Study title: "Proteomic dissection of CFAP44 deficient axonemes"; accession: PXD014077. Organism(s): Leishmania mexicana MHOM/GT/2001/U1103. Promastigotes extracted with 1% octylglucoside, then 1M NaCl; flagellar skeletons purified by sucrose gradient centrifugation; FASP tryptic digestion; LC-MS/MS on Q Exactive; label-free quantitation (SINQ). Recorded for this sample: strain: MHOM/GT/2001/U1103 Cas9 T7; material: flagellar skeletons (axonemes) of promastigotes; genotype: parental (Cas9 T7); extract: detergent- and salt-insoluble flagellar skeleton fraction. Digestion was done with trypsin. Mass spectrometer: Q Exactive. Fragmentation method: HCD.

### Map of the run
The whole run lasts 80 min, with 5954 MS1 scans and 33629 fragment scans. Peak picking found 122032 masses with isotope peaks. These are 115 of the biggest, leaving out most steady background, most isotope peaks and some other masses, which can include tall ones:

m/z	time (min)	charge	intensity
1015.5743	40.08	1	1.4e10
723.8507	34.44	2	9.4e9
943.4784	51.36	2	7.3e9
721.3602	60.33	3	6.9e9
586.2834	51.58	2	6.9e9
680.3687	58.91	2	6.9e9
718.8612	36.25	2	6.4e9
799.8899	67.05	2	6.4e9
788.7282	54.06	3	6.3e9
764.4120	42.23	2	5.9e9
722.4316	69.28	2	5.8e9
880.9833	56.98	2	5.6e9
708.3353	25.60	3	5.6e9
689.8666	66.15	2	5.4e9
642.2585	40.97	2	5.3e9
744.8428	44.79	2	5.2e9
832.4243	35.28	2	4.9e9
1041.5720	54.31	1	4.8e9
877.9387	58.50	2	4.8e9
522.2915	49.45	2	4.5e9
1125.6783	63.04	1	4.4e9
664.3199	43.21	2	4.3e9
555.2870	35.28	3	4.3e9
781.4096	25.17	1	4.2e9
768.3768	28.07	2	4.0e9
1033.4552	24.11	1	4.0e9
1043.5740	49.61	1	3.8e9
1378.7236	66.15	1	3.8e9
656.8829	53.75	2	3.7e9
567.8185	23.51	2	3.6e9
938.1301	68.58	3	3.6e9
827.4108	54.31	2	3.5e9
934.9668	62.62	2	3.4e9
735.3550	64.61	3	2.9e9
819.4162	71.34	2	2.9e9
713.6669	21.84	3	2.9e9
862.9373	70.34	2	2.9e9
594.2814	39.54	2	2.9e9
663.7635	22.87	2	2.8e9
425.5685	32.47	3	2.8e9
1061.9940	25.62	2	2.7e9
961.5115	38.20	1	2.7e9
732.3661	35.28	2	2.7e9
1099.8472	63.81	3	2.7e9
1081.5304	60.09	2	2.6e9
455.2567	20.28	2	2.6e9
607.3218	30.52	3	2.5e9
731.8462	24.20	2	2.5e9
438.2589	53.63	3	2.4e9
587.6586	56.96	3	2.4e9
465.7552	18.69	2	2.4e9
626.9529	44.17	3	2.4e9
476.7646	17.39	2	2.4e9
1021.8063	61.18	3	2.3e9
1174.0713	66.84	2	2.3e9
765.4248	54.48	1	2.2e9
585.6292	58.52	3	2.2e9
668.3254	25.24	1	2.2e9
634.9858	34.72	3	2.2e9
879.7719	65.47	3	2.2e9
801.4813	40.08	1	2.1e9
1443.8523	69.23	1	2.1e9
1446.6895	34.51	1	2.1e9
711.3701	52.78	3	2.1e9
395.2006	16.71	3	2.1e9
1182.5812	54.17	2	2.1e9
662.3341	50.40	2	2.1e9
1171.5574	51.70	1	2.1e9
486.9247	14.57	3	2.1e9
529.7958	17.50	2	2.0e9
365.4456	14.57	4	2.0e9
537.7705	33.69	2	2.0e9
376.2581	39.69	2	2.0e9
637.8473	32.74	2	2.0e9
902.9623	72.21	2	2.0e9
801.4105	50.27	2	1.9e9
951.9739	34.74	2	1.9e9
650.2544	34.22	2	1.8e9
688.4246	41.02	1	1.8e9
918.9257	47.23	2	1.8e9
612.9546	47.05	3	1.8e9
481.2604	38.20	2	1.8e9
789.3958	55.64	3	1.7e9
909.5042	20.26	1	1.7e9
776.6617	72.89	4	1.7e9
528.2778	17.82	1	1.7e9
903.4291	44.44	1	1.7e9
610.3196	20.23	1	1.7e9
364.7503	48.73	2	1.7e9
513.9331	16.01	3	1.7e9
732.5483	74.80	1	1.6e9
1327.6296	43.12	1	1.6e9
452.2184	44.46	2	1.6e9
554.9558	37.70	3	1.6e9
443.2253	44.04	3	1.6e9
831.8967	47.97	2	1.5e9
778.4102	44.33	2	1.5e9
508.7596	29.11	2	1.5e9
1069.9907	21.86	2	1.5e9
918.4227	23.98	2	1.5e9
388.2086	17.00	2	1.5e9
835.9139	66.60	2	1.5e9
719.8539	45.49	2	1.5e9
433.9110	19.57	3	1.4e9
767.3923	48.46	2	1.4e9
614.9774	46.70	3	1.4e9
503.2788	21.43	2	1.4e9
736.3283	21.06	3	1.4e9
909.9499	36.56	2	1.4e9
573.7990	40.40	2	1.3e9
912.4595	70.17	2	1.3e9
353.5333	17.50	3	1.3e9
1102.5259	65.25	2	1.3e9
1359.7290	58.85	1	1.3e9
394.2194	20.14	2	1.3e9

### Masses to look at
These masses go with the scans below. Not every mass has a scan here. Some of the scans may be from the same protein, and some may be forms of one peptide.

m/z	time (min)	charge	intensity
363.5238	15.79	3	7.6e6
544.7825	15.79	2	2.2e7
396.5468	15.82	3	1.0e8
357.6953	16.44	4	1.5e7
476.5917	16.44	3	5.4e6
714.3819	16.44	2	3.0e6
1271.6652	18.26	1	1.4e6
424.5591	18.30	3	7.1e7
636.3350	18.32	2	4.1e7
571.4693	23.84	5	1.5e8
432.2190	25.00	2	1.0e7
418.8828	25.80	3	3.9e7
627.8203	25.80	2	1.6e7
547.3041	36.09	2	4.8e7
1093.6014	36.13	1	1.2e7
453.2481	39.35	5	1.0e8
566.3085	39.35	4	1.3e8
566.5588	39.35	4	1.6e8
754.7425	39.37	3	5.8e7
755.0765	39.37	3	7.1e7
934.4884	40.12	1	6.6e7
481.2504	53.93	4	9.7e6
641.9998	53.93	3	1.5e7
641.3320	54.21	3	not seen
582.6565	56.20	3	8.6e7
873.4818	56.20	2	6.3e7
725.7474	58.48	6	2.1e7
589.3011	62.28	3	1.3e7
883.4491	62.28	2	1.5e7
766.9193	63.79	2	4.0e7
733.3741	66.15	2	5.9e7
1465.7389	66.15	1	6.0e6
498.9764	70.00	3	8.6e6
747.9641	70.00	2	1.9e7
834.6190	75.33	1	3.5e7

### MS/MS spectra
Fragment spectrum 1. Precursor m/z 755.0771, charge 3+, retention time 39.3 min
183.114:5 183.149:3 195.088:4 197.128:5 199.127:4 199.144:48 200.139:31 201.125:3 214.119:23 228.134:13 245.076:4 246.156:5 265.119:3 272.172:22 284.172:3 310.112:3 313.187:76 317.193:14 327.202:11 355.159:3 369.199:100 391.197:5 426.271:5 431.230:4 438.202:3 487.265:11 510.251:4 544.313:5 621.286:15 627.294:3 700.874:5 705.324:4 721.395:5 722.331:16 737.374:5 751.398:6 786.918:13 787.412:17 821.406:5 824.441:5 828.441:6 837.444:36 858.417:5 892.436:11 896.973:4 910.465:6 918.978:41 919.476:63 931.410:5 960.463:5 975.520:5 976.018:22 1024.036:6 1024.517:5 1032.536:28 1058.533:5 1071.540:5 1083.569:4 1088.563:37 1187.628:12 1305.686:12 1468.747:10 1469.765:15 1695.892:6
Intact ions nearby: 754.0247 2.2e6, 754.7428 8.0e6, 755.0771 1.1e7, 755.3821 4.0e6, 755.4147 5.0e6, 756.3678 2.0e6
Sequences that fit:
- VVNLYTATGRVPVAVTHDGHR via the M+1 peak (confident, 99%)
Protein: 40S ribosomal protein S4 (LMXM_13_1220, E9APE6)
Fragment ions:
- 369.20: y3
- 621.29: y5
- 722.33: y6
- 821.41: y7
- 892.44: y8
- 1088.56: y10
- 1187.63: y11
- 700.87: y13 2+
- 751.40: y14 2+
- 786.92: y15 2+
- 837.44: y16 2+
- 918.98: y17 2+
- 975.52: y18 2+
- 1032.54: y19 2+
- 199.14: b2
- 313.19: b3
- 426.27: b4
- 919.48: b9
- 976.02: b19 2+
- 438.20: y8-NH3 2+
- 1071.54: y10-NH3
- 828.44: y16-H2O 2+
- 910.47: y17-NH3 2+
- 1024.04: y19-NH3 2+
- 183.11: internal VT-H2O
- 195.09: internal GH
- 197.13: internal VP
- 200.14: internal NL-CO
- 201.13: internal VT
- 214.12: internal VN
- 228.13: internal NL
- 265.12: internal YT
- 310.11: internal HDG
- 327.20: internal VNL
- 391.20: internal NLY

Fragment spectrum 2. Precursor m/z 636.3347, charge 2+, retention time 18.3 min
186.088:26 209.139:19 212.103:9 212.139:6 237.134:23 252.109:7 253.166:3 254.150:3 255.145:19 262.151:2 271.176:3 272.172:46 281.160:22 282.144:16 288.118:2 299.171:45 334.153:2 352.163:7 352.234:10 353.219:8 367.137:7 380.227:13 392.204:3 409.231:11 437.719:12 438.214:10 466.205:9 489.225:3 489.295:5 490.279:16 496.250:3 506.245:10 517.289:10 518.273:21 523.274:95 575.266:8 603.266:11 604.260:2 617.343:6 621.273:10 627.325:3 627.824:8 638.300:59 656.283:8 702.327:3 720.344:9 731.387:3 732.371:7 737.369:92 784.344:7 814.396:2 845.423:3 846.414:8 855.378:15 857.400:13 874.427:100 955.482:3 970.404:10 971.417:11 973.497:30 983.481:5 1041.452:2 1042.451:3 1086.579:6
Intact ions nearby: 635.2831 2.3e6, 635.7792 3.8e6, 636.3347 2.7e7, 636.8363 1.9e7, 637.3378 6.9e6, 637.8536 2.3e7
Sequences that fit:
- QGLVHVDNHPR (confident, 99%)
Protein: 40S ribosomal protein S4 (LMXM_13_1220, E9APE6)
Fragment ions:
- 272.17: y2
- 409.23: y3
- 523.27: y4
- 638.30: y5
- 737.37: y6
- 874.43: y7
- 437.72: y7 2+
- 973.50: y8
- 1086.58: y9
- 186.09: b2
- 299.17: b3
- 255.15: y2-NH3
- 392.20: y3-NH3
- 506.25: y4-NH3
- 621.27: y5-NH3
- 720.34: y6-NH3
- 857.40: y7-NH3
- 955.48: y8-H2O
- 281.16: b3-H2O
- 282.14: b3-NH3
- 380.23: b4-H2O
- 517.29: b5-H2O
- 518.27: b5-NH3
- 617.34: b6-NH3
- 731.39: b7-H2O
- 732.37: b7-NH3
- 845.42: b8-H2O
- 846.41: b8-NH3
- 271.18: a3
- 627.33: parent-H2O 2+
- 627.82: parent-NH3 2+
- 209.14: internal VH-CO
- 237.13: internal VH
- 252.11: internal NH
- 352.16: internal HVD
- 367.14: internal DNH
- 466.21: internal HVDN

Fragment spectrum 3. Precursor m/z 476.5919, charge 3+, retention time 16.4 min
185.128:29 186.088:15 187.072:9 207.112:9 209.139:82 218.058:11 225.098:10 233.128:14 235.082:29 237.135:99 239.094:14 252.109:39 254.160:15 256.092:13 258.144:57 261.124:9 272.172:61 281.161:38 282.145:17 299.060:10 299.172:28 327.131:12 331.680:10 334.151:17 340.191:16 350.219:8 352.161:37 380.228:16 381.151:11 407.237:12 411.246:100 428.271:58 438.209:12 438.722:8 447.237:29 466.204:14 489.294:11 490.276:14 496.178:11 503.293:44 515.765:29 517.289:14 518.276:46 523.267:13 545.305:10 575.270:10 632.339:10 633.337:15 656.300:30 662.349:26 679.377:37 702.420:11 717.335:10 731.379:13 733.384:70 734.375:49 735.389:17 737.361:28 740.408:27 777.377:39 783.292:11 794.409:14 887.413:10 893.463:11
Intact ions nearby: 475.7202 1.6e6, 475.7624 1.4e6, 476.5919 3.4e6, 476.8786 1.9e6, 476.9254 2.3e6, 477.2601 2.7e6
Compared with scan 2, the neutral mass is about 156.10 Da heavier. Recurring here: that scan's b2 and b3. Shifted by that mass, divided by the ion's charge: scan 2's y2 to 428.27 (y3 here), y4 to 679.38 (y5 here), y5 to 794.41 (y6 here), y6 to 893.46 (y7 here), y7 2+ to 515.77 (y8 2+ here).
Sequences that fit:
- QGLVHVDNHPRR (confident, 99%)
Protein: 40S ribosomal protein S4 (LMXM_13_1220, E9APE6)
Fragment ions:
- 428.27: y3
- 679.38: y5
- 340.19: y5 2+
- 794.41: y6
- 893.46: y7
- 447.24: y7 2+
- 515.77: y8 2+
- 186.09: b2
- 299.17: b3
- 411.25: y3-NH3
- 662.35: y5-NH3
- 331.68: y5-NH3 2+
- 777.38: y6-NH3
- 438.72: y7-NH3 2+
- 281.16: b3-H2O
- 282.15: b3-NH3
- 380.23: b4-H2O
- 517.29: b5-H2O
- 518.28: b5-NH3
- 731.38: b7-H2O
- 350.22: internal LVH
- 352.16: internal HVD
- 407.24: internal GLVH
- 466.20: internal HVDN

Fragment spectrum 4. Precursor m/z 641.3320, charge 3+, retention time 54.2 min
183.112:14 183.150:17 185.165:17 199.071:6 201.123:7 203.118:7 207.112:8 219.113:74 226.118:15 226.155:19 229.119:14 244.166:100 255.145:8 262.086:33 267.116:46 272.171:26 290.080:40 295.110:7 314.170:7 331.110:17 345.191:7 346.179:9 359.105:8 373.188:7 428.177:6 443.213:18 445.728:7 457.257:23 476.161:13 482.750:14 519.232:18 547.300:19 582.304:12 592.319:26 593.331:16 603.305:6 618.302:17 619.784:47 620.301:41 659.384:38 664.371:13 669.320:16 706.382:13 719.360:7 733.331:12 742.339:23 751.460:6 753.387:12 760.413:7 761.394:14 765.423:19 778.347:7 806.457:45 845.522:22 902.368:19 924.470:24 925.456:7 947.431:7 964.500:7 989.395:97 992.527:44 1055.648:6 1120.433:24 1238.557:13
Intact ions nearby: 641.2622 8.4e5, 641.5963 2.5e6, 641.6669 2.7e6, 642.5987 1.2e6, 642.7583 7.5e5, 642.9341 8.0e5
Sequences that fit:
- RDGKYPAGFMDVVEIPK (probable, 90%)
Protein: 40S ribosomal protein S4 (LMXM_13_1220, E9APE6)
Fragment ions:
- 244.17: y2
- 603.31: y11 2+
- 457.26: b4
- 1238.56: b11
- 619.78: b11 2+
- 669.32: b12 2+
- 226.16: y2-H2O
Probable co-eluting peptide: YMSC[Carbamidomethyl]C[Carbamidomethyl]LMYR (2+), giving b2 295.11, y4 582.30, y5 742.34, y6 902.37, y7 989.40, y8 1120.43

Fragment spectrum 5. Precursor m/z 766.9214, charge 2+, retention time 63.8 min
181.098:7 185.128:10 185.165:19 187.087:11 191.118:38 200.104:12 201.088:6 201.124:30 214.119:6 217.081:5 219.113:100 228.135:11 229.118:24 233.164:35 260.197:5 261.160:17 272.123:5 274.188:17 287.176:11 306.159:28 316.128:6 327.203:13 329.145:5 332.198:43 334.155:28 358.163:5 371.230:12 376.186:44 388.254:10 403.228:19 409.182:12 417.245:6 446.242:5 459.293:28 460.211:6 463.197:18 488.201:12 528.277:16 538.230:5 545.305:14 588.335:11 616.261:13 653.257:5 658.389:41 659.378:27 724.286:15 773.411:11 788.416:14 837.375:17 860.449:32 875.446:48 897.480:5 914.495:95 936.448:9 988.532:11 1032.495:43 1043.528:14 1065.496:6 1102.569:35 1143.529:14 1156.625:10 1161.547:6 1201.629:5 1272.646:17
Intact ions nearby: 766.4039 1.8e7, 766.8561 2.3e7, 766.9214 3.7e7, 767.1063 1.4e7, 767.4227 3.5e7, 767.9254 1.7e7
Sequences that fit:
- FALVNLSEAEAQIK (confident, 99%)
Protein: 40S ribosomal protein S4 (LMXM_13_1220, E9APE6)
Fragment ions:
- 260.20: y2
- 388.25: y3
- 459.29: y4
- 588.34: y5
- 659.38: y6
- 788.42: y7
- 875.45: y8
- 988.53: y9
- 1102.57: y10
- 1201.63: y11
- 219.11: b2
- 332.20: b3
- 545.31: b5
- 658.39: b6
- 371.23: y3-NH3
- 528.28: b5-NH3
- 191.12: a2
- 272.12: internal AEA
- 327.20: internal LVN
- 329.15: internal EAQ
Probable co-eluting peptide: FWEVIADEHGVDPTGSYQGDSDLQLER (4+), giving b2 334.16, y3 417.25, b3 463.20, y6 773.41, y7 860.45, y9 1032.50

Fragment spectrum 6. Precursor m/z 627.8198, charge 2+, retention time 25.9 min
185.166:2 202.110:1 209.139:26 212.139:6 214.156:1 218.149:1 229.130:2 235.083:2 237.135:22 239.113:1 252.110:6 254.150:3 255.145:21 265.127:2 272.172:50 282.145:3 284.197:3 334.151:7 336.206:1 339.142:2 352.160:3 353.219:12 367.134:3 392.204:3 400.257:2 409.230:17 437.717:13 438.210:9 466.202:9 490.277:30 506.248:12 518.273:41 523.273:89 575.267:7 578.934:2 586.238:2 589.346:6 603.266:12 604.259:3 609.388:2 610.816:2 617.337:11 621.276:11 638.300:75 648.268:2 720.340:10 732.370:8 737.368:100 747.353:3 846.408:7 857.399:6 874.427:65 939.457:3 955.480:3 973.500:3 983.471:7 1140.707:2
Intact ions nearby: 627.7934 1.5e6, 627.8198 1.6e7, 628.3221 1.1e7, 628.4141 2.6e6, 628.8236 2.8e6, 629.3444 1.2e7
Against scan 2, the neutral mass is about 17.03 Da lighter. Shared peaks include that scan's y2, y3, y4, y5, y6, y7, y7 2+ and y8. Shifted by that mass: that scan's b3 to 282.15.
Sequences that fit:
- [Gln->pyro-Glu]-QGLVHVDNHPR (confident, 99%)
Protein: 40S ribosomal protein S4 (LMXM_13_1220, E9APE6)
Fragment ions:
- 272.17: y2
- 409.23: y3
- 523.27: y4
- 638.30: y5
- 737.37: y6
- 874.43: y7
- 437.72: y7 2+
- 973.50: y8
- 282.15: b3
- 518.27: b5
- 617.34: b6
- 732.37: b7
- 846.41: b8
- 983.47: b9
- 255.15: y2-NH3
- 392.20: y3-NH3
- 506.25: y4-NH3
- 621.28: y5-NH3
- 720.34: y6-NH3
- 857.40: y7-NH3
- 955.48: y8-H2O
- 254.15: a3
- 490.28: a5
- 589.35: a6
- 209.14: internal VH-CO
- 237.14: internal VH
- 252.11: internal NH
- 352.16: internal HVD
- 367.13: internal DNH
- 466.20: internal HVDN

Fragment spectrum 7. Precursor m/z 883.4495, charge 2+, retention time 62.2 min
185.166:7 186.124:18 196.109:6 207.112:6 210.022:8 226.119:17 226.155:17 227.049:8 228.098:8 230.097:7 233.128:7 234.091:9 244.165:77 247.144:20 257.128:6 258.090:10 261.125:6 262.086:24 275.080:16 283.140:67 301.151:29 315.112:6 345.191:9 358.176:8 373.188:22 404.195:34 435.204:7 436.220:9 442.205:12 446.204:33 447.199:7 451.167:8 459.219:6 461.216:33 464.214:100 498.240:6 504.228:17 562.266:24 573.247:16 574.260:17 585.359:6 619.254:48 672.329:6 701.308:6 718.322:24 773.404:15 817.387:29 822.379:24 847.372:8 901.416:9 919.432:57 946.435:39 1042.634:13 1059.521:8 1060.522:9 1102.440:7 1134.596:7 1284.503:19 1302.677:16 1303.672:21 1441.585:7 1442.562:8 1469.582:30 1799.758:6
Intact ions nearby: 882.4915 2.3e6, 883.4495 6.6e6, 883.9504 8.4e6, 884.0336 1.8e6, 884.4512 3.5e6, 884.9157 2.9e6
Sequences that fit:
- DGKYPAGFMDVVEIPK (probable, 90%)
Protein: 40S ribosomal protein S4 (LMXM_13_1220, E9APE6)
Fragment ions:
- 244.17: y2
- 585.36: y5
- 1134.60: y10
- 1302.68: y12
- 301.15: b3
- 464.21: b4
- 226.16: y2-H2O
- 283.14: b3-H2O
- 446.20: b4-H2O
- 436.22: a4
- 226.12: internal PAG
- 373.19: internal PAGF
- 451.17: internal GFMD
- 504.23: internal PAGFM
- 619.25: internal PAGFMD
- 1303.67: y12 isotope

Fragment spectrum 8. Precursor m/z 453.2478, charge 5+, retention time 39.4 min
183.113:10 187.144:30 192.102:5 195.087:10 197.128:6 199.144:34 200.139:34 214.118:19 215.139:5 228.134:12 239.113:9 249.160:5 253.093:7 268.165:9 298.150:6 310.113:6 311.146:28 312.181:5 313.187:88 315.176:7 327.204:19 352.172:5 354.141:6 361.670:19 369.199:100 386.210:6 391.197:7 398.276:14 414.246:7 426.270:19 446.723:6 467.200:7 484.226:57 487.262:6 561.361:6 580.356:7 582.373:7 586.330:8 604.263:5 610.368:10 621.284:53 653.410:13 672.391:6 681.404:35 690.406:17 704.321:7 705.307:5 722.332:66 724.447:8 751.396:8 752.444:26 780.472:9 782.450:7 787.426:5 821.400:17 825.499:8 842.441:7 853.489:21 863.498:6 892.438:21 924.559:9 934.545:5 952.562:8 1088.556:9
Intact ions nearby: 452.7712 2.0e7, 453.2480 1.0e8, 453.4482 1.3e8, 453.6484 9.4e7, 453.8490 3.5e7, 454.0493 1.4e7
Sequences that fit:
- VVNLYTATGRVPVAVTHDGHR (confident, 99%)
Protein: 40S ribosomal protein S4 (LMXM_13_1220, E9APE6)
Fragment ions:
- 312.18: y2
- 369.20: y3
- 484.23: y4
- 621.28: y5
- 311.15: y5 2+
- 722.33: y6
- 361.67: y6 2+
- 821.40: y7
- 892.44: y8
- 446.72: y8 2+
- 298.15: y8 3+
- 1088.56: y10
- 751.40: y14 2+
- 199.14: b2
- 313.19: b3
- 426.27: b4
- 352.17: y3-NH3
- 467.20: y4-NH3
- 604.26: y5-NH3
- 704.32: y6-H2O
- 705.31: y6-NH3
- 398.28: a4
- 195.09: internal GH
- 197.13: internal VP
- 200.14: internal NL-CO
- 214.12: internal VN
- 228.13: internal NL
- 239.11: internal TH
- 253.09: internal HD
- 268.17: internal PVA
- 310.11: internal HDG
- 315.18: internal TGR
- 327.20: internal VNL
- 354.14: internal THD
- 391.20: internal NLY
- 414.25: internal TGRV

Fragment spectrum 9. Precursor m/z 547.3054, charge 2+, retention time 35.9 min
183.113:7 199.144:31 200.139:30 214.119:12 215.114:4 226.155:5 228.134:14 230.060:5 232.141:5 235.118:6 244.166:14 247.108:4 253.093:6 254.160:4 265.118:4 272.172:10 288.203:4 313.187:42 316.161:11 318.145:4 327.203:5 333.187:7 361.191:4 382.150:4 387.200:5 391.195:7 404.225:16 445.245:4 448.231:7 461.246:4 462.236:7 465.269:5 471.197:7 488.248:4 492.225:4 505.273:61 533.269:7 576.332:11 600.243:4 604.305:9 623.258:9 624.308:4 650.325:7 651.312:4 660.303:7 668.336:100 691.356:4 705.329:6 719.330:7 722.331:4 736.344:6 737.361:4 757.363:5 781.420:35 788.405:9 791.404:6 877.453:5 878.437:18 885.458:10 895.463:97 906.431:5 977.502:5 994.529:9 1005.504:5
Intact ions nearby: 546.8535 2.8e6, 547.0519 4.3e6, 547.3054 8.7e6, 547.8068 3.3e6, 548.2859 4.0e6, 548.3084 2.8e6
Sequences that fit:
- VVNLYTATGR (confident, 99%)
Protein: 40S ribosomal protein S4 (LMXM_13_1220, E9APE6)
Fragment ions:
- 232.14: y2
- 333.19: y3
- 404.23: y4
- 505.27: y5
- 668.34: y6
- 781.42: y7
- 895.46: y8
- 448.23: y8 2+
- 994.53: y9
- 199.14: b2
- 313.19: b3
- 215.11: y2-NH3
- 316.16: y3-NH3
- 387.20: y4-NH3
- 488.25: y5-NH3
- 650.33: y6-H2O
- 651.31: y6-NH3
- 877.45: y8-H2O
- 878.44: y8-NH3
- 977.50: y9-NH3
- 200.14: internal NL-CO
- 214.12: internal VN
- 228.13: internal NL
- 247.11: internal YT-H2O
- 265.12: internal YT
- 327.20: internal VNL
- 391.20: internal NLY

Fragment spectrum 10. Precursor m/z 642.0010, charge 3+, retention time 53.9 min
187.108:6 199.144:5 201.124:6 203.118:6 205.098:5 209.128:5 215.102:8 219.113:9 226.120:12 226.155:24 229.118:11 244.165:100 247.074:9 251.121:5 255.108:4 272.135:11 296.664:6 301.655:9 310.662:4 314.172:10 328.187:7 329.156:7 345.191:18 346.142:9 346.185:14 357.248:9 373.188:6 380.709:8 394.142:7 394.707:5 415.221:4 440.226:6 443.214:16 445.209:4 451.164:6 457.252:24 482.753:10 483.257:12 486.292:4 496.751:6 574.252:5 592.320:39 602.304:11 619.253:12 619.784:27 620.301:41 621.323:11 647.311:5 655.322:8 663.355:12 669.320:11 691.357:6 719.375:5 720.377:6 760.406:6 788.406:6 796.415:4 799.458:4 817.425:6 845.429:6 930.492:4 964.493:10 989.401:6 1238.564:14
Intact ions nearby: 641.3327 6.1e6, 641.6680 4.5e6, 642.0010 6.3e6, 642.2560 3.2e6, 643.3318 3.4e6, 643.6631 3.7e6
Sequences that fit:
- RDGKYPAGFMDVVEIPK via the M+2 peak (confident, 99%)
Protein: 40S ribosomal protein S4 (LMXM_13_1220, E9APE6)
Fragment ions:
- 244.17: y2
- 357.25: y3
- 486.29: y4
- 799.46: y7
- 930.49: y8
- 272.14: b2
- 329.16: b3
- 457.25: b4
- 310.66: b5 2+
- 788.41: b7
- 394.71: b7 2+
- 845.43: b8
- 496.75: b9 2+
- 1238.56: b11
- 619.78: b11 2+
- 669.32: b12 2+
- 226.16: y2-H2O
- 817.43: y15-NH3 2+
- 255.11: b2-NH3
- 440.23: b4-NH3
- 602.30: b5-H2O
- 301.66: b5-H2O 2+
- 760.41: a7
- 226.12: internal PAG
- 314.17: internal DVV
- 328.19: internal VVE
- 346.14: internal MDV
- 373.19: internal PAGF
- 394.14: internal FMD
- 443.21: internal DVVE
- 445.21: internal MDVV
- 451.16: internal GFMD
- 619.25: internal PAGFMD

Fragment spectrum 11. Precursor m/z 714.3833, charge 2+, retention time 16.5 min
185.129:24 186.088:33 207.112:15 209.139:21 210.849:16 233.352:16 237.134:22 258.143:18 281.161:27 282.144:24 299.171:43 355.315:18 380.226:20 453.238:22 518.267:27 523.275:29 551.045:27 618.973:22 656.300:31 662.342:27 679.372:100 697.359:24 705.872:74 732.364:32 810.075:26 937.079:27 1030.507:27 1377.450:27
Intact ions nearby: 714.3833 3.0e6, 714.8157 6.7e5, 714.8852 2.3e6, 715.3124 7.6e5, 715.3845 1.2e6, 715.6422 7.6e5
The same neutral mass as scan 3, in a different charge state and at about the same time. Shared peaks include scan 3's b2, b3 and y5.
Sequences that fit:
- QGLVHVDNHPRR (probable, 90%)
Protein: 40S ribosomal protein S4 (LMXM_13_1220, E9APE6)
Fragment ions:
- 679.37: y5
- 186.09: b2
- 299.17: b3
- 662.34: y5-NH3
- 281.16: b3-H2O
- 282.14: b3-NH3
- 380.23: b4-H2O
- 518.27: b5-NH3
- 732.36: b7-NH3
- 705.87: parent-NH3 2+
- 209.14: internal VH-CO
- 237.13: internal VH

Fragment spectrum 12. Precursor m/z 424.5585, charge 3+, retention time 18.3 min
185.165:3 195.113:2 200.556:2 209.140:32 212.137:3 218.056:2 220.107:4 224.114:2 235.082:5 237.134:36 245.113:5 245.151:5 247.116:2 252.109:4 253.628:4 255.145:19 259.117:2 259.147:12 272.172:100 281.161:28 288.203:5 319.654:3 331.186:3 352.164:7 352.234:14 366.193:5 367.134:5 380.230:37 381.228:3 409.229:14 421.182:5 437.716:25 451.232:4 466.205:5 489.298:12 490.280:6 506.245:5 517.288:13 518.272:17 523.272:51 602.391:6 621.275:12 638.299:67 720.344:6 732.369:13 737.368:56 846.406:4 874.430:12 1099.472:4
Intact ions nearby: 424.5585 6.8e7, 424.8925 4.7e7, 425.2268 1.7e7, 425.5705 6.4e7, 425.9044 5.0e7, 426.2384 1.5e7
Same neutral mass as scan 2, in a different charge state and at about the same time. Recurring here: that scan's y2, y3, y4, y5, y6, y7 and y7 2+.
Sequences that fit:
- QGLVHVDNHPR (confident, 99%)
Protein: 40S ribosomal protein S4 (LMXM_13_1220, E9APE6)
Fragment ions:
- 272.17: y2
- 409.23: y3
- 523.27: y4
- 638.30: y5
- 319.65: y5 2+
- 737.37: y6
- 874.43: y7
- 437.72: y7 2+
- 255.15: y2-NH3
- 506.25: y4-NH3
- 253.63: y4-NH3 2+
- 621.28: y5-NH3
- 720.34: y6-NH3
- 281.16: b3-H2O
- 380.23: b4-H2O
- 517.29: b5-H2O
- 518.27: b5-NH3
- 259.15: b5-H2O 2+
- 732.37: b7-NH3
- 366.19: b7-H2O 2+
- 846.41: b8-NH3
- 209.14: internal VH-CO
- 224.11: internal NH-CO
- 237.13: internal VH
- 252.11: internal NH
- 367.13: internal DNH
- 451.23: internal VHVD
- 466.21: internal HVDN

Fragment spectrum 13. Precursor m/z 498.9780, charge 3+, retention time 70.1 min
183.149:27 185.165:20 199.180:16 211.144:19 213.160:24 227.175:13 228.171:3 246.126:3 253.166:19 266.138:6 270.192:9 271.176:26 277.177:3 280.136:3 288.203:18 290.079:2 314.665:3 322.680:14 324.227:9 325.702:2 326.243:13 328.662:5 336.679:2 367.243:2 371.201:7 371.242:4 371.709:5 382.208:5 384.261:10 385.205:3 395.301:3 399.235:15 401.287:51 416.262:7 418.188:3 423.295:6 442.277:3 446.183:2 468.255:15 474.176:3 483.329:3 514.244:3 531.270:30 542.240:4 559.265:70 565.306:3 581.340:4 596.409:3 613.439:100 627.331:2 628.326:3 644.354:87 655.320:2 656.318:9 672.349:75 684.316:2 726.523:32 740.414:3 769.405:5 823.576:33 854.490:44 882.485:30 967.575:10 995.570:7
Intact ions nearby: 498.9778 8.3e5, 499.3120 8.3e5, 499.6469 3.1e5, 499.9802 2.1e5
Sequences that fit:
- LREC[Carbamidomethyl]LPLLVIIR (confident, 99%)
Protein: 40S ribosomal protein S4 (LMXM_13_1220, E9APE6)
Fragment ions:
- 288.20: y2
- 401.29: y3
- 613.44: y5
- 726.52: y6
- 823.58: y7
- 270.19: b2
- 399.24: b3
- 559.27: b4
- 280.14: b4 2+
- 672.35: b5
- 336.68: b5 2+
- 769.41: b6
- 385.21: b6 2+
- 882.49: b7
- 995.57: b8
- 271.18: y2-NH3
- 384.26: y3-NH3
- 483.33: y4-NH3
- 596.41: y5-NH3
- 253.17: b2-NH3
- 382.21: b3-NH3
- 542.24: b4-NH3
- 655.32: b5-NH3
- 371.24: a3
- 531.27: a4
- 644.35: a5
- 854.49: a7
- 967.58: a8
- 183.15: internal LP-CO
- 185.17: internal LV-CO
- 199.18: internal LL-CO
- 211.14: internal LP
- 213.16: internal LV
- 227.18: internal LL
- 290.08: internal EC[Carbamidomethyl]
- 324.23: internal LPL
- 326.24: internal LLV
- 423.30: internal PLLV
- 446.18: internal REC[Carbamidomethyl]

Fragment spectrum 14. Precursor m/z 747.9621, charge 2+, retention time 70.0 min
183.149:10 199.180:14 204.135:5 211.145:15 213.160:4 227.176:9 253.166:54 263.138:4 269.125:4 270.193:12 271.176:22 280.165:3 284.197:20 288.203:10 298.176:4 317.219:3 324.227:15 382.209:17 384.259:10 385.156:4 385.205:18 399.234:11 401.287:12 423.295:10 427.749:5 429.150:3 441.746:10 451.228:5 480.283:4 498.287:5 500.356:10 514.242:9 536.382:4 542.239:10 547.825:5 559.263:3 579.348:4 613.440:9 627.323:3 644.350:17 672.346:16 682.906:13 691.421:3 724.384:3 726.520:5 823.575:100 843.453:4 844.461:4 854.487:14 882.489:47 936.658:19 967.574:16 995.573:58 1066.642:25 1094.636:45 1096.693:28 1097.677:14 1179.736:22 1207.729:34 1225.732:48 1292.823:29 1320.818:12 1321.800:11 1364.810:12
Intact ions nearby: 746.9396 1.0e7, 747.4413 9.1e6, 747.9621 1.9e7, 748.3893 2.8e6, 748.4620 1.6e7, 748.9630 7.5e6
Same neutral mass as scan 13, in a different charge state and at about the same time. The peaks in common include that scan's b6 2+, b7, b8, y2, y3, y5, y6 and y7.
Sequences that fit:
- LREC[Carbamidomethyl]LPLLVIIR (confident, 99%)
Protein: 40S ribosomal protein S4 (LMXM_13_1220, E9APE6)
Fragment ions:
- 288.20: y2
- 401.29: y3
- 500.36: y4
- 613.44: y5
- 726.52: y6
- 823.58: y7
- 936.66: y8
- 1096.69: y9
- 1225.73: y10
- 691.42: y11 2+
- 270.19: b2
- 399.23: b3
- 559.26: b4
- 672.35: b5
- 385.21: b6 2+
- 882.49: b7
- 441.75: b7 2+
- 995.57: b8
- 498.29: b8 2+
- 1094.64: b9
- 547.83: b9 2+
- 1207.73: b10
- 1320.82: b11
- 271.18: y2-NH3
- 384.26: y3-NH3
- 1364.81: y11-NH3
- 682.91: y11-NH3 2+
- 253.17: b2-NH3
- 382.21: b3-NH3
- 542.24: b4-NH3
- 644.35: a5
- 854.49: a7
- 967.57: a8
- 1066.64: a9
- 183.15: internal LP-CO
- 199.18: internal LL-CO
- 211.15: internal LP
- 213.16: internal LV
- 227.18: internal LL
- 324.23: internal LPL
- 423.30: internal PLLV
- 536.38: internal PLLVI

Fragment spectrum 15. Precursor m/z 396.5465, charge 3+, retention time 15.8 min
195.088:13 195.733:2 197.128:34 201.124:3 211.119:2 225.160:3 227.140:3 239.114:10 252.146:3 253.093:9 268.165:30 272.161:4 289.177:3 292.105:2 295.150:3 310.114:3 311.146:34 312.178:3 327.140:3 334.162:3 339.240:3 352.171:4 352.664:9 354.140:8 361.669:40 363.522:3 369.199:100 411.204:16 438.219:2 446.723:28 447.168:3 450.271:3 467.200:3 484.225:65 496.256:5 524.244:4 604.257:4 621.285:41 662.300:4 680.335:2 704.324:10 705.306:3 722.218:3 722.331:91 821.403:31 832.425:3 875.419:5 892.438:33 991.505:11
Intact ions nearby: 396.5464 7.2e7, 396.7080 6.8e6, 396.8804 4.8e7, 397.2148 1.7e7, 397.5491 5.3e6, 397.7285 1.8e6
Relative to scan 8, the neutral mass is about 1074.58 Da lighter. Recurring here: scan 8's y4, y5, y5 2+, y6, y6 2+, y7, y8 and y8 2+.
Sequences that fit:
- VPVAVTHDGHR (confident, 99%)
Protein: 40S ribosomal protein S4 (LMXM_13_1220, E9APE6)
Fragment ions:
- 312.18: y2
- 369.20: y3
- 484.23: y4
- 621.29: y5
- 311.15: y5 2+
- 722.33: y6
- 361.67: y6 2+
- 821.40: y7
- 411.20: y7 2+
- 892.44: y8
- 446.72: y8 2+
- 991.51: y9
- 496.26: y9 2+
- 363.52: y10 3+
- 197.13: b2
- 295.15: y2-NH3
- 352.17: y3-NH3
- 467.20: y4-NH3
- 604.26: y5-NH3
- 704.32: y6-H2O
- 705.31: y6-NH3
- 352.66: y6-H2O 2+
- 875.42: y8-NH3
- 195.09: internal GH
- 201.12: internal VT
- 211.12: internal TH-CO
- 239.11: internal TH
- 253.09: internal HD
- 268.17: internal PVA
- 272.16: internal AVT
- 310.11: internal HDG
- 354.14: internal THD

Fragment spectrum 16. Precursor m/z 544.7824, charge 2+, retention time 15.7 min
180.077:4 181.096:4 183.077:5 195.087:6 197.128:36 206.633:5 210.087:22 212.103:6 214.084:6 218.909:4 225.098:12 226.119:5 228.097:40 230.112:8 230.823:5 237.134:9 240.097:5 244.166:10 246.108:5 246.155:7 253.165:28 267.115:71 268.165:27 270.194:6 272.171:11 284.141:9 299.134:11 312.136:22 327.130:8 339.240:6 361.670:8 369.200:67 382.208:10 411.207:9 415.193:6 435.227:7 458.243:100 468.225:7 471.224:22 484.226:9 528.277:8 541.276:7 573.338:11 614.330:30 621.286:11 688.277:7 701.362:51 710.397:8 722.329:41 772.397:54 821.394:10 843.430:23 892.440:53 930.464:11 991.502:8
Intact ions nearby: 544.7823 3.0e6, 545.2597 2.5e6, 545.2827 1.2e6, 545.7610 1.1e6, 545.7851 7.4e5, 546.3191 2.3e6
Against scan 15, this peptide measures about 99.07 Da lighter. The two peak together, so the shorter may have broken off the longer in the ion source. Shared peaks include that scan's y4, y5, y6, y6 2+, y7, y7 2+, y8 and y9.
Sequences that fit:
- PVAVTHDGHR (confident, 99%)
Protein: 40S ribosomal protein S4 (LMXM_13_1220, E9APE6)
Fragment ions:
- 369.20: y3
- 484.23: y4
- 621.29: y5
- 722.33: y6
- 361.67: y6 2+
- 821.39: y7
- 411.21: y7 2+
- 892.44: y8
- 991.50: y9
- 197.13: b2
- 268.17: b3

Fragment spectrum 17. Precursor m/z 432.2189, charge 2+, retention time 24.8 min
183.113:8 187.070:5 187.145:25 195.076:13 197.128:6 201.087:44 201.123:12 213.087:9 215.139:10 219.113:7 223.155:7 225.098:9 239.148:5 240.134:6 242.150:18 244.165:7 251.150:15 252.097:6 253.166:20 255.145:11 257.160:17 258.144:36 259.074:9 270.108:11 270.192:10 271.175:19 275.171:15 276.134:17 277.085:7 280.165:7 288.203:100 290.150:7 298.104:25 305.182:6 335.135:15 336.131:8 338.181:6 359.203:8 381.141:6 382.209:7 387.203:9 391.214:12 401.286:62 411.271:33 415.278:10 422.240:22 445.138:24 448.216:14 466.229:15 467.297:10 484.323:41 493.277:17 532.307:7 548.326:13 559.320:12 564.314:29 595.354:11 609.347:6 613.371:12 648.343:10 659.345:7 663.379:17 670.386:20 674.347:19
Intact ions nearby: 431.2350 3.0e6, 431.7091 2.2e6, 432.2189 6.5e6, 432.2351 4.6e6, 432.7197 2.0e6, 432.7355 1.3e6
Sequences that fit:
- EGEM[Oxidation]ILR (confident, 99%)
Protein: 40S ribosomal protein S4 (LMXM_13_1220, E9APE6)
Fragment ions:
- 288.20: y2
- 401.29: y3
- 548.33: y4
- 187.07: b2
- 270.19: y2-H2O
- 271.18: y2-NH3
- 484.32: y4-CH4SO
- 613.37: y5-CH4SO
- 659.35: y5-H2O
- 670.39: y6-CH4SO
- 298.10: b3-H2O
- 445.14: b4-H2O

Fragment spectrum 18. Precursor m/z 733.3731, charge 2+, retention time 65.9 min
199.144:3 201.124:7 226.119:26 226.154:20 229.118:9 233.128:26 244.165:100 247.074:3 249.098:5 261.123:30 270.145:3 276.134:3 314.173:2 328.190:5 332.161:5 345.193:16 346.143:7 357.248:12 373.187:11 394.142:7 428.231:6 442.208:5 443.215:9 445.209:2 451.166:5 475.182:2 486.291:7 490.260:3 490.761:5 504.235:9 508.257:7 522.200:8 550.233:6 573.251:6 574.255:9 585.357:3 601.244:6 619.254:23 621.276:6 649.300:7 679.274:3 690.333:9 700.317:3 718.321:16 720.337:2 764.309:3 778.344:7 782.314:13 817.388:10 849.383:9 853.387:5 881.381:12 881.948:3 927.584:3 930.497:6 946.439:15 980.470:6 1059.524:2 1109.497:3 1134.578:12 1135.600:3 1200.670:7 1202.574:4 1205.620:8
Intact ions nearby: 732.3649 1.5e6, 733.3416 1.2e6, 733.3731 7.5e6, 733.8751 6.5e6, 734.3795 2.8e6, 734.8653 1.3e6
Against scan 7, this peptide measures about 300.15 Da lighter. The peaks in common include that scan's y2, y5 and y10.
Sequences that fit:
- YPAGFMDVVEIPK (confident, 99%)
Protein: 40S ribosomal protein S4 (LMXM_13_1220, E9APE6)
Fragment ions:
- 244.17: y2
- 357.25: y3
- 486.29: y4
- 585.36: y5
- 930.50: y8
- 1134.58: y10
- 1205.62: y11
- 261.12: b2
- 332.16: b3
- 782.31: b7
- 881.38: b8
- 980.47: b9
- 1109.50: b10
- 226.15: y2-H2O
- 764.31: b7-H2O
- 233.13: a2
- 853.39: a8
- 199.14: internal VV
- 201.12: internal VE-CO
- 226.12: internal PAG
- 229.12: internal VE
- 247.07: internal MD
- 276.13: internal AGF
- 314.17: internal DVV
- 346.14: internal MDV
- 373.19: internal PAGF
- 394.14: internal FMD
- 443.22: internal DVVE
- 445.21: internal MDVV
- 451.17: internal GFMD
- 619.25: internal PAGFMD

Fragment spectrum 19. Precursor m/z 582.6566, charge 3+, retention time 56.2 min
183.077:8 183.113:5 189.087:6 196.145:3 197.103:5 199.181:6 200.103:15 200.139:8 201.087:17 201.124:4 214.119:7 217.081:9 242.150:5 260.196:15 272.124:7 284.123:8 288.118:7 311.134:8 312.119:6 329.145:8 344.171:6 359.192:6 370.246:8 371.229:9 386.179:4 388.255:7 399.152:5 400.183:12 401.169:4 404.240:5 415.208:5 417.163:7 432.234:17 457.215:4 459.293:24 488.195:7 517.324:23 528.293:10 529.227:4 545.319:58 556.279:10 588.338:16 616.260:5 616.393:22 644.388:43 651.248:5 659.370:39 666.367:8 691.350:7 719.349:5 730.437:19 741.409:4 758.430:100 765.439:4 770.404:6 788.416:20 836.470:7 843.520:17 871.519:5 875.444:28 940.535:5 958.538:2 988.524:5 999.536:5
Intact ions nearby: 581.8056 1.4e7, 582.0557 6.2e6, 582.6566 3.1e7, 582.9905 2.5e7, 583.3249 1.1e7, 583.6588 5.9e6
Against scan 5, the neutral mass is about 213.12 Da heavier. Recurring here: scan 5's y2, y3, y4, y5, y6, y7, y8 and y9. Shifted by that mass: that scan's b2 to 432.23 (b4 here), b3 to 545.32 (b5 here), b5 to 758.43 (b7 here), b6 to 871.52 (b8 here).
Sequences that fit:
- GRFALVNLSEAEAQIK (confident, 99%)
Protein: 40S ribosomal protein S4 (LMXM_13_1220, E9APE6)
Fragment ions:
- 260.20: y2
- 388.26: y3
- 459.29: y4
- 588.34: y5
- 659.37: y6
- 788.42: y7
- 875.44: y8
- 988.52: y9
- 432.23: b4
- 545.32: b5
- 644.39: b6
- 758.43: b7
- 871.52: b8
- 958.54: b9
- 370.25: y3-H2O
- 371.23: y3-NH3
- 770.40: y7-H2O
- 197.10: b2-NH3
- 344.17: b3-NH3
- 415.21: b4-NH3
- 528.29: b5-NH3
- 741.41: b7-NH3
- 940.54: b9-H2O
- 404.24: a4
- 517.32: a5
- 616.39: a6
- 730.44: a7
- 843.52: a8
- 183.08: internal EA-H2O
- 183.11: internal LS-H2O
- 189.09: internal SE-CO
- 200.10: internal AQ
- 201.09: internal EA
- 201.12: internal LS
- 214.12: internal VN
- 217.08: internal SE
- 242.15: internal QI
- 272.12: internal AEA
- 288.12: internal SEA
- 311.13: internal EAQ-H2O
- 329.15: internal EAQ
- 400.18: internal AEAQ
- 401.17: internal EAEA
- 417.16: internal SEAE

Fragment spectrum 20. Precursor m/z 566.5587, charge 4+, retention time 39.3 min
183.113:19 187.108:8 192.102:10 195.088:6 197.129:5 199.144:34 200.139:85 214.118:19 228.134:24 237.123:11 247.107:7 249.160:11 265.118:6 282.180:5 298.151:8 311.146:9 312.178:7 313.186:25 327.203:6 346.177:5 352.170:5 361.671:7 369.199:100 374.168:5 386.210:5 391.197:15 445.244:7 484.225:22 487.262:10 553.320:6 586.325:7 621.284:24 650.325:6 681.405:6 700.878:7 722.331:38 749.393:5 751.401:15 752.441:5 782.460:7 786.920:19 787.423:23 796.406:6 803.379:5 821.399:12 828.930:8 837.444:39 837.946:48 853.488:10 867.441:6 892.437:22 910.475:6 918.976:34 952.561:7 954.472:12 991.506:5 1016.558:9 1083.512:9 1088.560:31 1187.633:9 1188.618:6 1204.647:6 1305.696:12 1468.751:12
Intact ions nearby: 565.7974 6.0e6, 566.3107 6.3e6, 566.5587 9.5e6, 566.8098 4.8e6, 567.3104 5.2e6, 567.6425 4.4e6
Sequences that fit:
- VVNLYTATGRVPVAVTHDGHR via the M+1 peak (confident, 99%)
Protein: 40S ribosomal protein S4 (LMXM_13_1220, E9APE6)
Fragment ions:
- 312.18: y2
- 369.20: y3
- 484.23: y4
- 621.28: y5
- 311.15: y5 2+
- 722.33: y6
- 361.67: y6 2+
- 821.40: y7
- 892.44: y8
- 298.15: y8 3+
- 991.51: y9
- 1088.56: y10
- 1187.63: y11
- 700.88: y13 2+
- 751.40: y14 2+
- 786.92: y15 2+
- 837.44: y16 2+
- 918.98: y17 2+
- 199.14: b2
- 313.19: b3
- 352.17: y3-NH3
- 828.93: y16-NH3 2+
- 195.09: internal GH
- 197.13: internal VP
- 200.14: internal NL-CO
- 214.12: internal VN
- 228.13: internal NL
- 237.12: internal YT-CO
- 247.11: internal YT-H2O
- 265.12: internal YT
- 327.20: internal VNL
- 391.20: internal NLY
- 787.42: y15 2+ isotope
- 837.95: y16 2+ isotope

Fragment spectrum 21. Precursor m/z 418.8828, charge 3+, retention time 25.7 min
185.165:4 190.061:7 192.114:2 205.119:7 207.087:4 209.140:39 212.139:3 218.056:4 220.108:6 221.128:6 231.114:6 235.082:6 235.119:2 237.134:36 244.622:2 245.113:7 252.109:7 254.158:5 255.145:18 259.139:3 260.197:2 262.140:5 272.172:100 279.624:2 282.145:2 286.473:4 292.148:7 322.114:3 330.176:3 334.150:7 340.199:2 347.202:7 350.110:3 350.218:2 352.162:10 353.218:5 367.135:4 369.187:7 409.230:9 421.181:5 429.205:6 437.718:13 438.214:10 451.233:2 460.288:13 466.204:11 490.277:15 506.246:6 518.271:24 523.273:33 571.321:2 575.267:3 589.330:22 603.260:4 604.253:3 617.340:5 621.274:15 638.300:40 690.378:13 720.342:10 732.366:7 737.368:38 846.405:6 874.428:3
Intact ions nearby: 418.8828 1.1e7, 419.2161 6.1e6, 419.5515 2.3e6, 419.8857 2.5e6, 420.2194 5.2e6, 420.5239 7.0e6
Same neutral mass as scan 6, in a different charge state and at about the same time. Shared peaks include that scan's b8, y2, y3, y4, y5, y6, y7 and y7 2+.
Sequences that fit:
- [Gln->pyro-Glu]-QGLVHVDNHPR (confident, 99%)
Protein: 40S ribosomal protein S4 (LMXM_13_1220, E9APE6)
Fragment ions:
- 272.17: y2
- 409.23: y3
- 205.12: y3 2+
- 523.27: y4
- 262.14: y4 2+
- 638.30: y5
- 737.37: y6
- 369.19: y6 2+
- 874.43: y7
- 437.72: y7 2+
- 282.15: b3
- 518.27: b5
- 617.34: b6
- 732.37: b7
- 846.41: b8
- 255.15: y2-NH3
- 506.25: y4-NH3
- 621.27: y5-NH3
- 720.34: y6-NH3
- 429.21: y7-NH3 2+
- 490.28: a5
- 209.14: internal VH-CO
- 235.12: internal HP
- 237.13: internal VH
- 252.11: internal NH
- 350.22: internal LVH
- 352.16: internal HVD
- 367.14: internal DNH
- 451.23: internal VHVD
- 466.20: internal HVDN
Probable co-eluting peptide: FTELATR (2+), giving y3 347.20, y4 460.29, y5 589.33, y6 690.38

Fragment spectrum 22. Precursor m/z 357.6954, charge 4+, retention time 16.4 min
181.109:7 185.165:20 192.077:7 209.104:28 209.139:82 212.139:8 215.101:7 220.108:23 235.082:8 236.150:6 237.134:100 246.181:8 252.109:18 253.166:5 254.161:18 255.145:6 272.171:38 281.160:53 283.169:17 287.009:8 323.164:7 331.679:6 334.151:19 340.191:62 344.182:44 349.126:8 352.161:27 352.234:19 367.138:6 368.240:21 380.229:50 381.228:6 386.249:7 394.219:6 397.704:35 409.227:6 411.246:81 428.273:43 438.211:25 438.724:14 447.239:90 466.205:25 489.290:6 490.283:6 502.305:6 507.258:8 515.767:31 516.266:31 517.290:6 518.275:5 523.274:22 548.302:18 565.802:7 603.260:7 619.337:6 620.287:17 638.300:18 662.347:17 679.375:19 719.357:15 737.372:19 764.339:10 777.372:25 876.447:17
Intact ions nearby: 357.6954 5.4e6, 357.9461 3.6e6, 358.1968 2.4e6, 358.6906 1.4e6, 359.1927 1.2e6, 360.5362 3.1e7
Same neutral mass as scan 3, in a different charge state and at about the same time. Shared peaks include scan 3's y3, y5, y5 2+, y7 2+ and y8 2+.
Sequences that fit:
- QGLVHVDNHPRR (confident, 98%)
Protein: 40S ribosomal protein S4 (LMXM_13_1220, E9APE6)
Fragment ions:
- 428.27: y3
- 283.17: y4 2+
- 679.38: y5
- 340.19: y5 2+
- 397.70: y6 2+
- 447.24: y7 2+
- 515.77: y8 2+
- 344.18: y8 3+
- 411.25: y3-NH3
- 548.30: y4-NH3
- 662.35: y5-NH3
- 331.68: y5-NH3 2+
- 777.37: y6-NH3
- 876.45: y7-NH3
- 438.72: y7-NH3 2+
- 507.26: y8-NH3 2+
- 281.16: b3-H2O
- 380.23: b4-H2O
- 517.29: b5-H2O
- 518.28: b5-NH3
- 209.14: internal VH-CO
- 215.10: internal VD
- 237.13: internal VH
- 252.11: internal NH
- 254.16: internal PR
- 352.16: internal HVD
- 367.14: internal DNH
- 466.21: internal HVDN
- 516.27: y8 2+ isotope

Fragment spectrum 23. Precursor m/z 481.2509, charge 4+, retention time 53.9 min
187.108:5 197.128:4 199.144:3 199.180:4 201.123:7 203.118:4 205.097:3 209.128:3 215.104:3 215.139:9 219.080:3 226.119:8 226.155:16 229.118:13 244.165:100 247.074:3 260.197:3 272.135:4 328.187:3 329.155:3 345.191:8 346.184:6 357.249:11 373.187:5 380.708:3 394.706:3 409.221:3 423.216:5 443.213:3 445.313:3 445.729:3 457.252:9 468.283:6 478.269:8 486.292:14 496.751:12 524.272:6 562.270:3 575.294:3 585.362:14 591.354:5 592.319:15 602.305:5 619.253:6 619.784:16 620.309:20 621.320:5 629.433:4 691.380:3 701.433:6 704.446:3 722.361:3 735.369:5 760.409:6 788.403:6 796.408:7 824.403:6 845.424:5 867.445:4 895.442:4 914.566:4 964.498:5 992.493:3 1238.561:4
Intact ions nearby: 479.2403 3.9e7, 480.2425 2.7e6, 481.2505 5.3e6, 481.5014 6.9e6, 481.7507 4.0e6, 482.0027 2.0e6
The same neutral mass as scan 4, in a different charge state and at about the same time. Recurring here: that scan's b4, b11, b11 2+ and y2.
Sequences that fit:
- RDGKYPAGFMDVVEIPK (confident, 99%)
Protein: 40S ribosomal protein S4 (LMXM_13_1220, E9APE6)
Fragment ions:
- 244.17: y2
- 357.25: y3
- 486.29: y4
- 585.36: y5
- 272.14: b2
- 329.16: b3
- 457.25: b4
- 620.31: b5
- 788.40: b7
- 394.71: b7 2+
- 845.42: b8
- 423.22: b8 2+
- 992.49: b9
- 496.75: b9 2+
- 562.27: b10 2+
- 1238.56: b11
- 619.78: b11 2+
- 226.16: y2-H2O
- 468.28: y4-H2O
- 602.31: b5-H2O
- 592.32: a5
- 760.41: a7
- 964.50: a9
- 187.11: internal DV-CO
- 199.14: internal VV
- 201.12: internal VE-CO
- 205.10: internal GF
- 215.10: internal DV
- 219.08: internal MD-CO
- 226.12: internal PAG
- 229.12: internal VE
- 247.07: internal MD
- 328.19: internal VVE
- 373.19: internal PAGF
- 443.21: internal DVVE
- 619.25: internal PAGFMD

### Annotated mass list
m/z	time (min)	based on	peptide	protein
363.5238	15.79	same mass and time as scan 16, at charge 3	PVAVTHDGHR	40S ribosomal protein S4 (E9APE6)
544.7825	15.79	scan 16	PVAVTHDGHR	40S ribosomal protein S4 (E9APE6)
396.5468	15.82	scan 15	VPVAVTHDGHR	40S ribosomal protein S4 (E9APE6)
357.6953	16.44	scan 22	QGLVHVDNHPRR	40S ribosomal protein S4 (E9APE6)
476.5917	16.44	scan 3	QGLVHVDNHPRR	40S ribosomal protein S4 (E9APE6)
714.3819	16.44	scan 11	QGLVHVDNHPRR	40S ribosomal protein S4 (E9APE6)
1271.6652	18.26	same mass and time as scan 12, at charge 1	QGLVHVDNHPR	40S ribosomal protein S4 (E9APE6)
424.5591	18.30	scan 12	QGLVHVDNHPR	40S ribosomal protein S4 (E9APE6)
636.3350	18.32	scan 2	QGLVHVDNHPR	40S ribosomal protein S4 (E9APE6)
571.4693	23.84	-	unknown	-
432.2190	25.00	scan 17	EGEM[Oxidation]ILR	40S ribosomal protein S4 (E9APE6)
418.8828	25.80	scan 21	[Gln->pyro-Glu]-QGLVHVDNHPR	40S ribosomal protein S4 (E9APE6)
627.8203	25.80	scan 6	[Gln->pyro-Glu]-QGLVHVDNHPR	40S ribosomal protein S4 (E9APE6)
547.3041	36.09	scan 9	VVNLYTATGR	40S ribosomal protein S4 (E9APE6)
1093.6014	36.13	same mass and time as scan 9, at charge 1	VVNLYTATGR	40S ribosomal protein S4 (E9APE6)
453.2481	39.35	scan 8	VVNLYTATGRVPVAVTHDGHR	40S ribosomal protein S4 (E9APE6)
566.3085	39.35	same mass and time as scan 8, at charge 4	VVNLYTATGRVPVAVTHDGHR	40S ribosomal protein S4 (E9APE6)
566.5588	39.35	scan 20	VVNLYTATGRVPVAVTHDGHR via the M+1 peak	40S ribosomal protein S4 (E9APE6)
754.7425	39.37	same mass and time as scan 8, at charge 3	VVNLYTATGRVPVAVTHDGHR	40S ribosomal protein S4 (E9APE6)
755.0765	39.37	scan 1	VVNLYTATGRVPVAVTHDGHR via the M+1 peak	40S ribosomal protein S4 (E9APE6)
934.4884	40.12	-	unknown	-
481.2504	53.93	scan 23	RDGKYPAGFMDVVEIPK	40S ribosomal protein S4 (E9APE6)
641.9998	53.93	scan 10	RDGKYPAGFMDVVEIPK via the M+2 peak	40S ribosomal protein S4 (E9APE6)
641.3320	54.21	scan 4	RDGKYPAGFMDVVEIPK	40S ribosomal protein S4 (E9APE6)
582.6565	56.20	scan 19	GRFALVNLSEAEAQIK	40S ribosomal protein S4 (E9APE6)
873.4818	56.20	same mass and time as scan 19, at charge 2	GRFALVNLSEAEAQIK	40S ribosomal protein S4 (E9APE6)
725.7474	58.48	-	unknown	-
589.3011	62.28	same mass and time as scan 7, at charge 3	DGKYPAGFMDVVEIPK	40S ribosomal protein S4 (E9APE6)
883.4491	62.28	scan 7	DGKYPAGFMDVVEIPK	40S ribosomal protein S4 (E9APE6)
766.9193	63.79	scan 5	FALVNLSEAEAQIK	40S ribosomal protein S4 (E9APE6)
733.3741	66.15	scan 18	YPAGFMDVVEIPK	40S ribosomal protein S4 (E9APE6)
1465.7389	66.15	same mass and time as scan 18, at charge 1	YPAGFMDVVEIPK	40S ribosomal protein S4 (E9APE6)
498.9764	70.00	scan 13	LREC[Carbamidomethyl]LPLLVIIR	40S ribosomal protein S4 (E9APE6)
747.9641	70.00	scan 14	LREC[Carbamidomethyl]LPLLVIIR	40S ribosomal protein S4 (E9APE6)
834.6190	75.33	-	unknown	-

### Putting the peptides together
- Scans 1, 2, 3, 4, 5, 6, 7, 8, 9, 10, 11, 12, 13, 14, 15, 16, 17, 18, 19, 20, 21, 22 and 23: 13 peptides of 40S ribosomal protein S4 (LMXM_13_1220, E9APE6). These scans cover residues 192-203, 214-248, 261-276 and 280-300 of its 430 residues.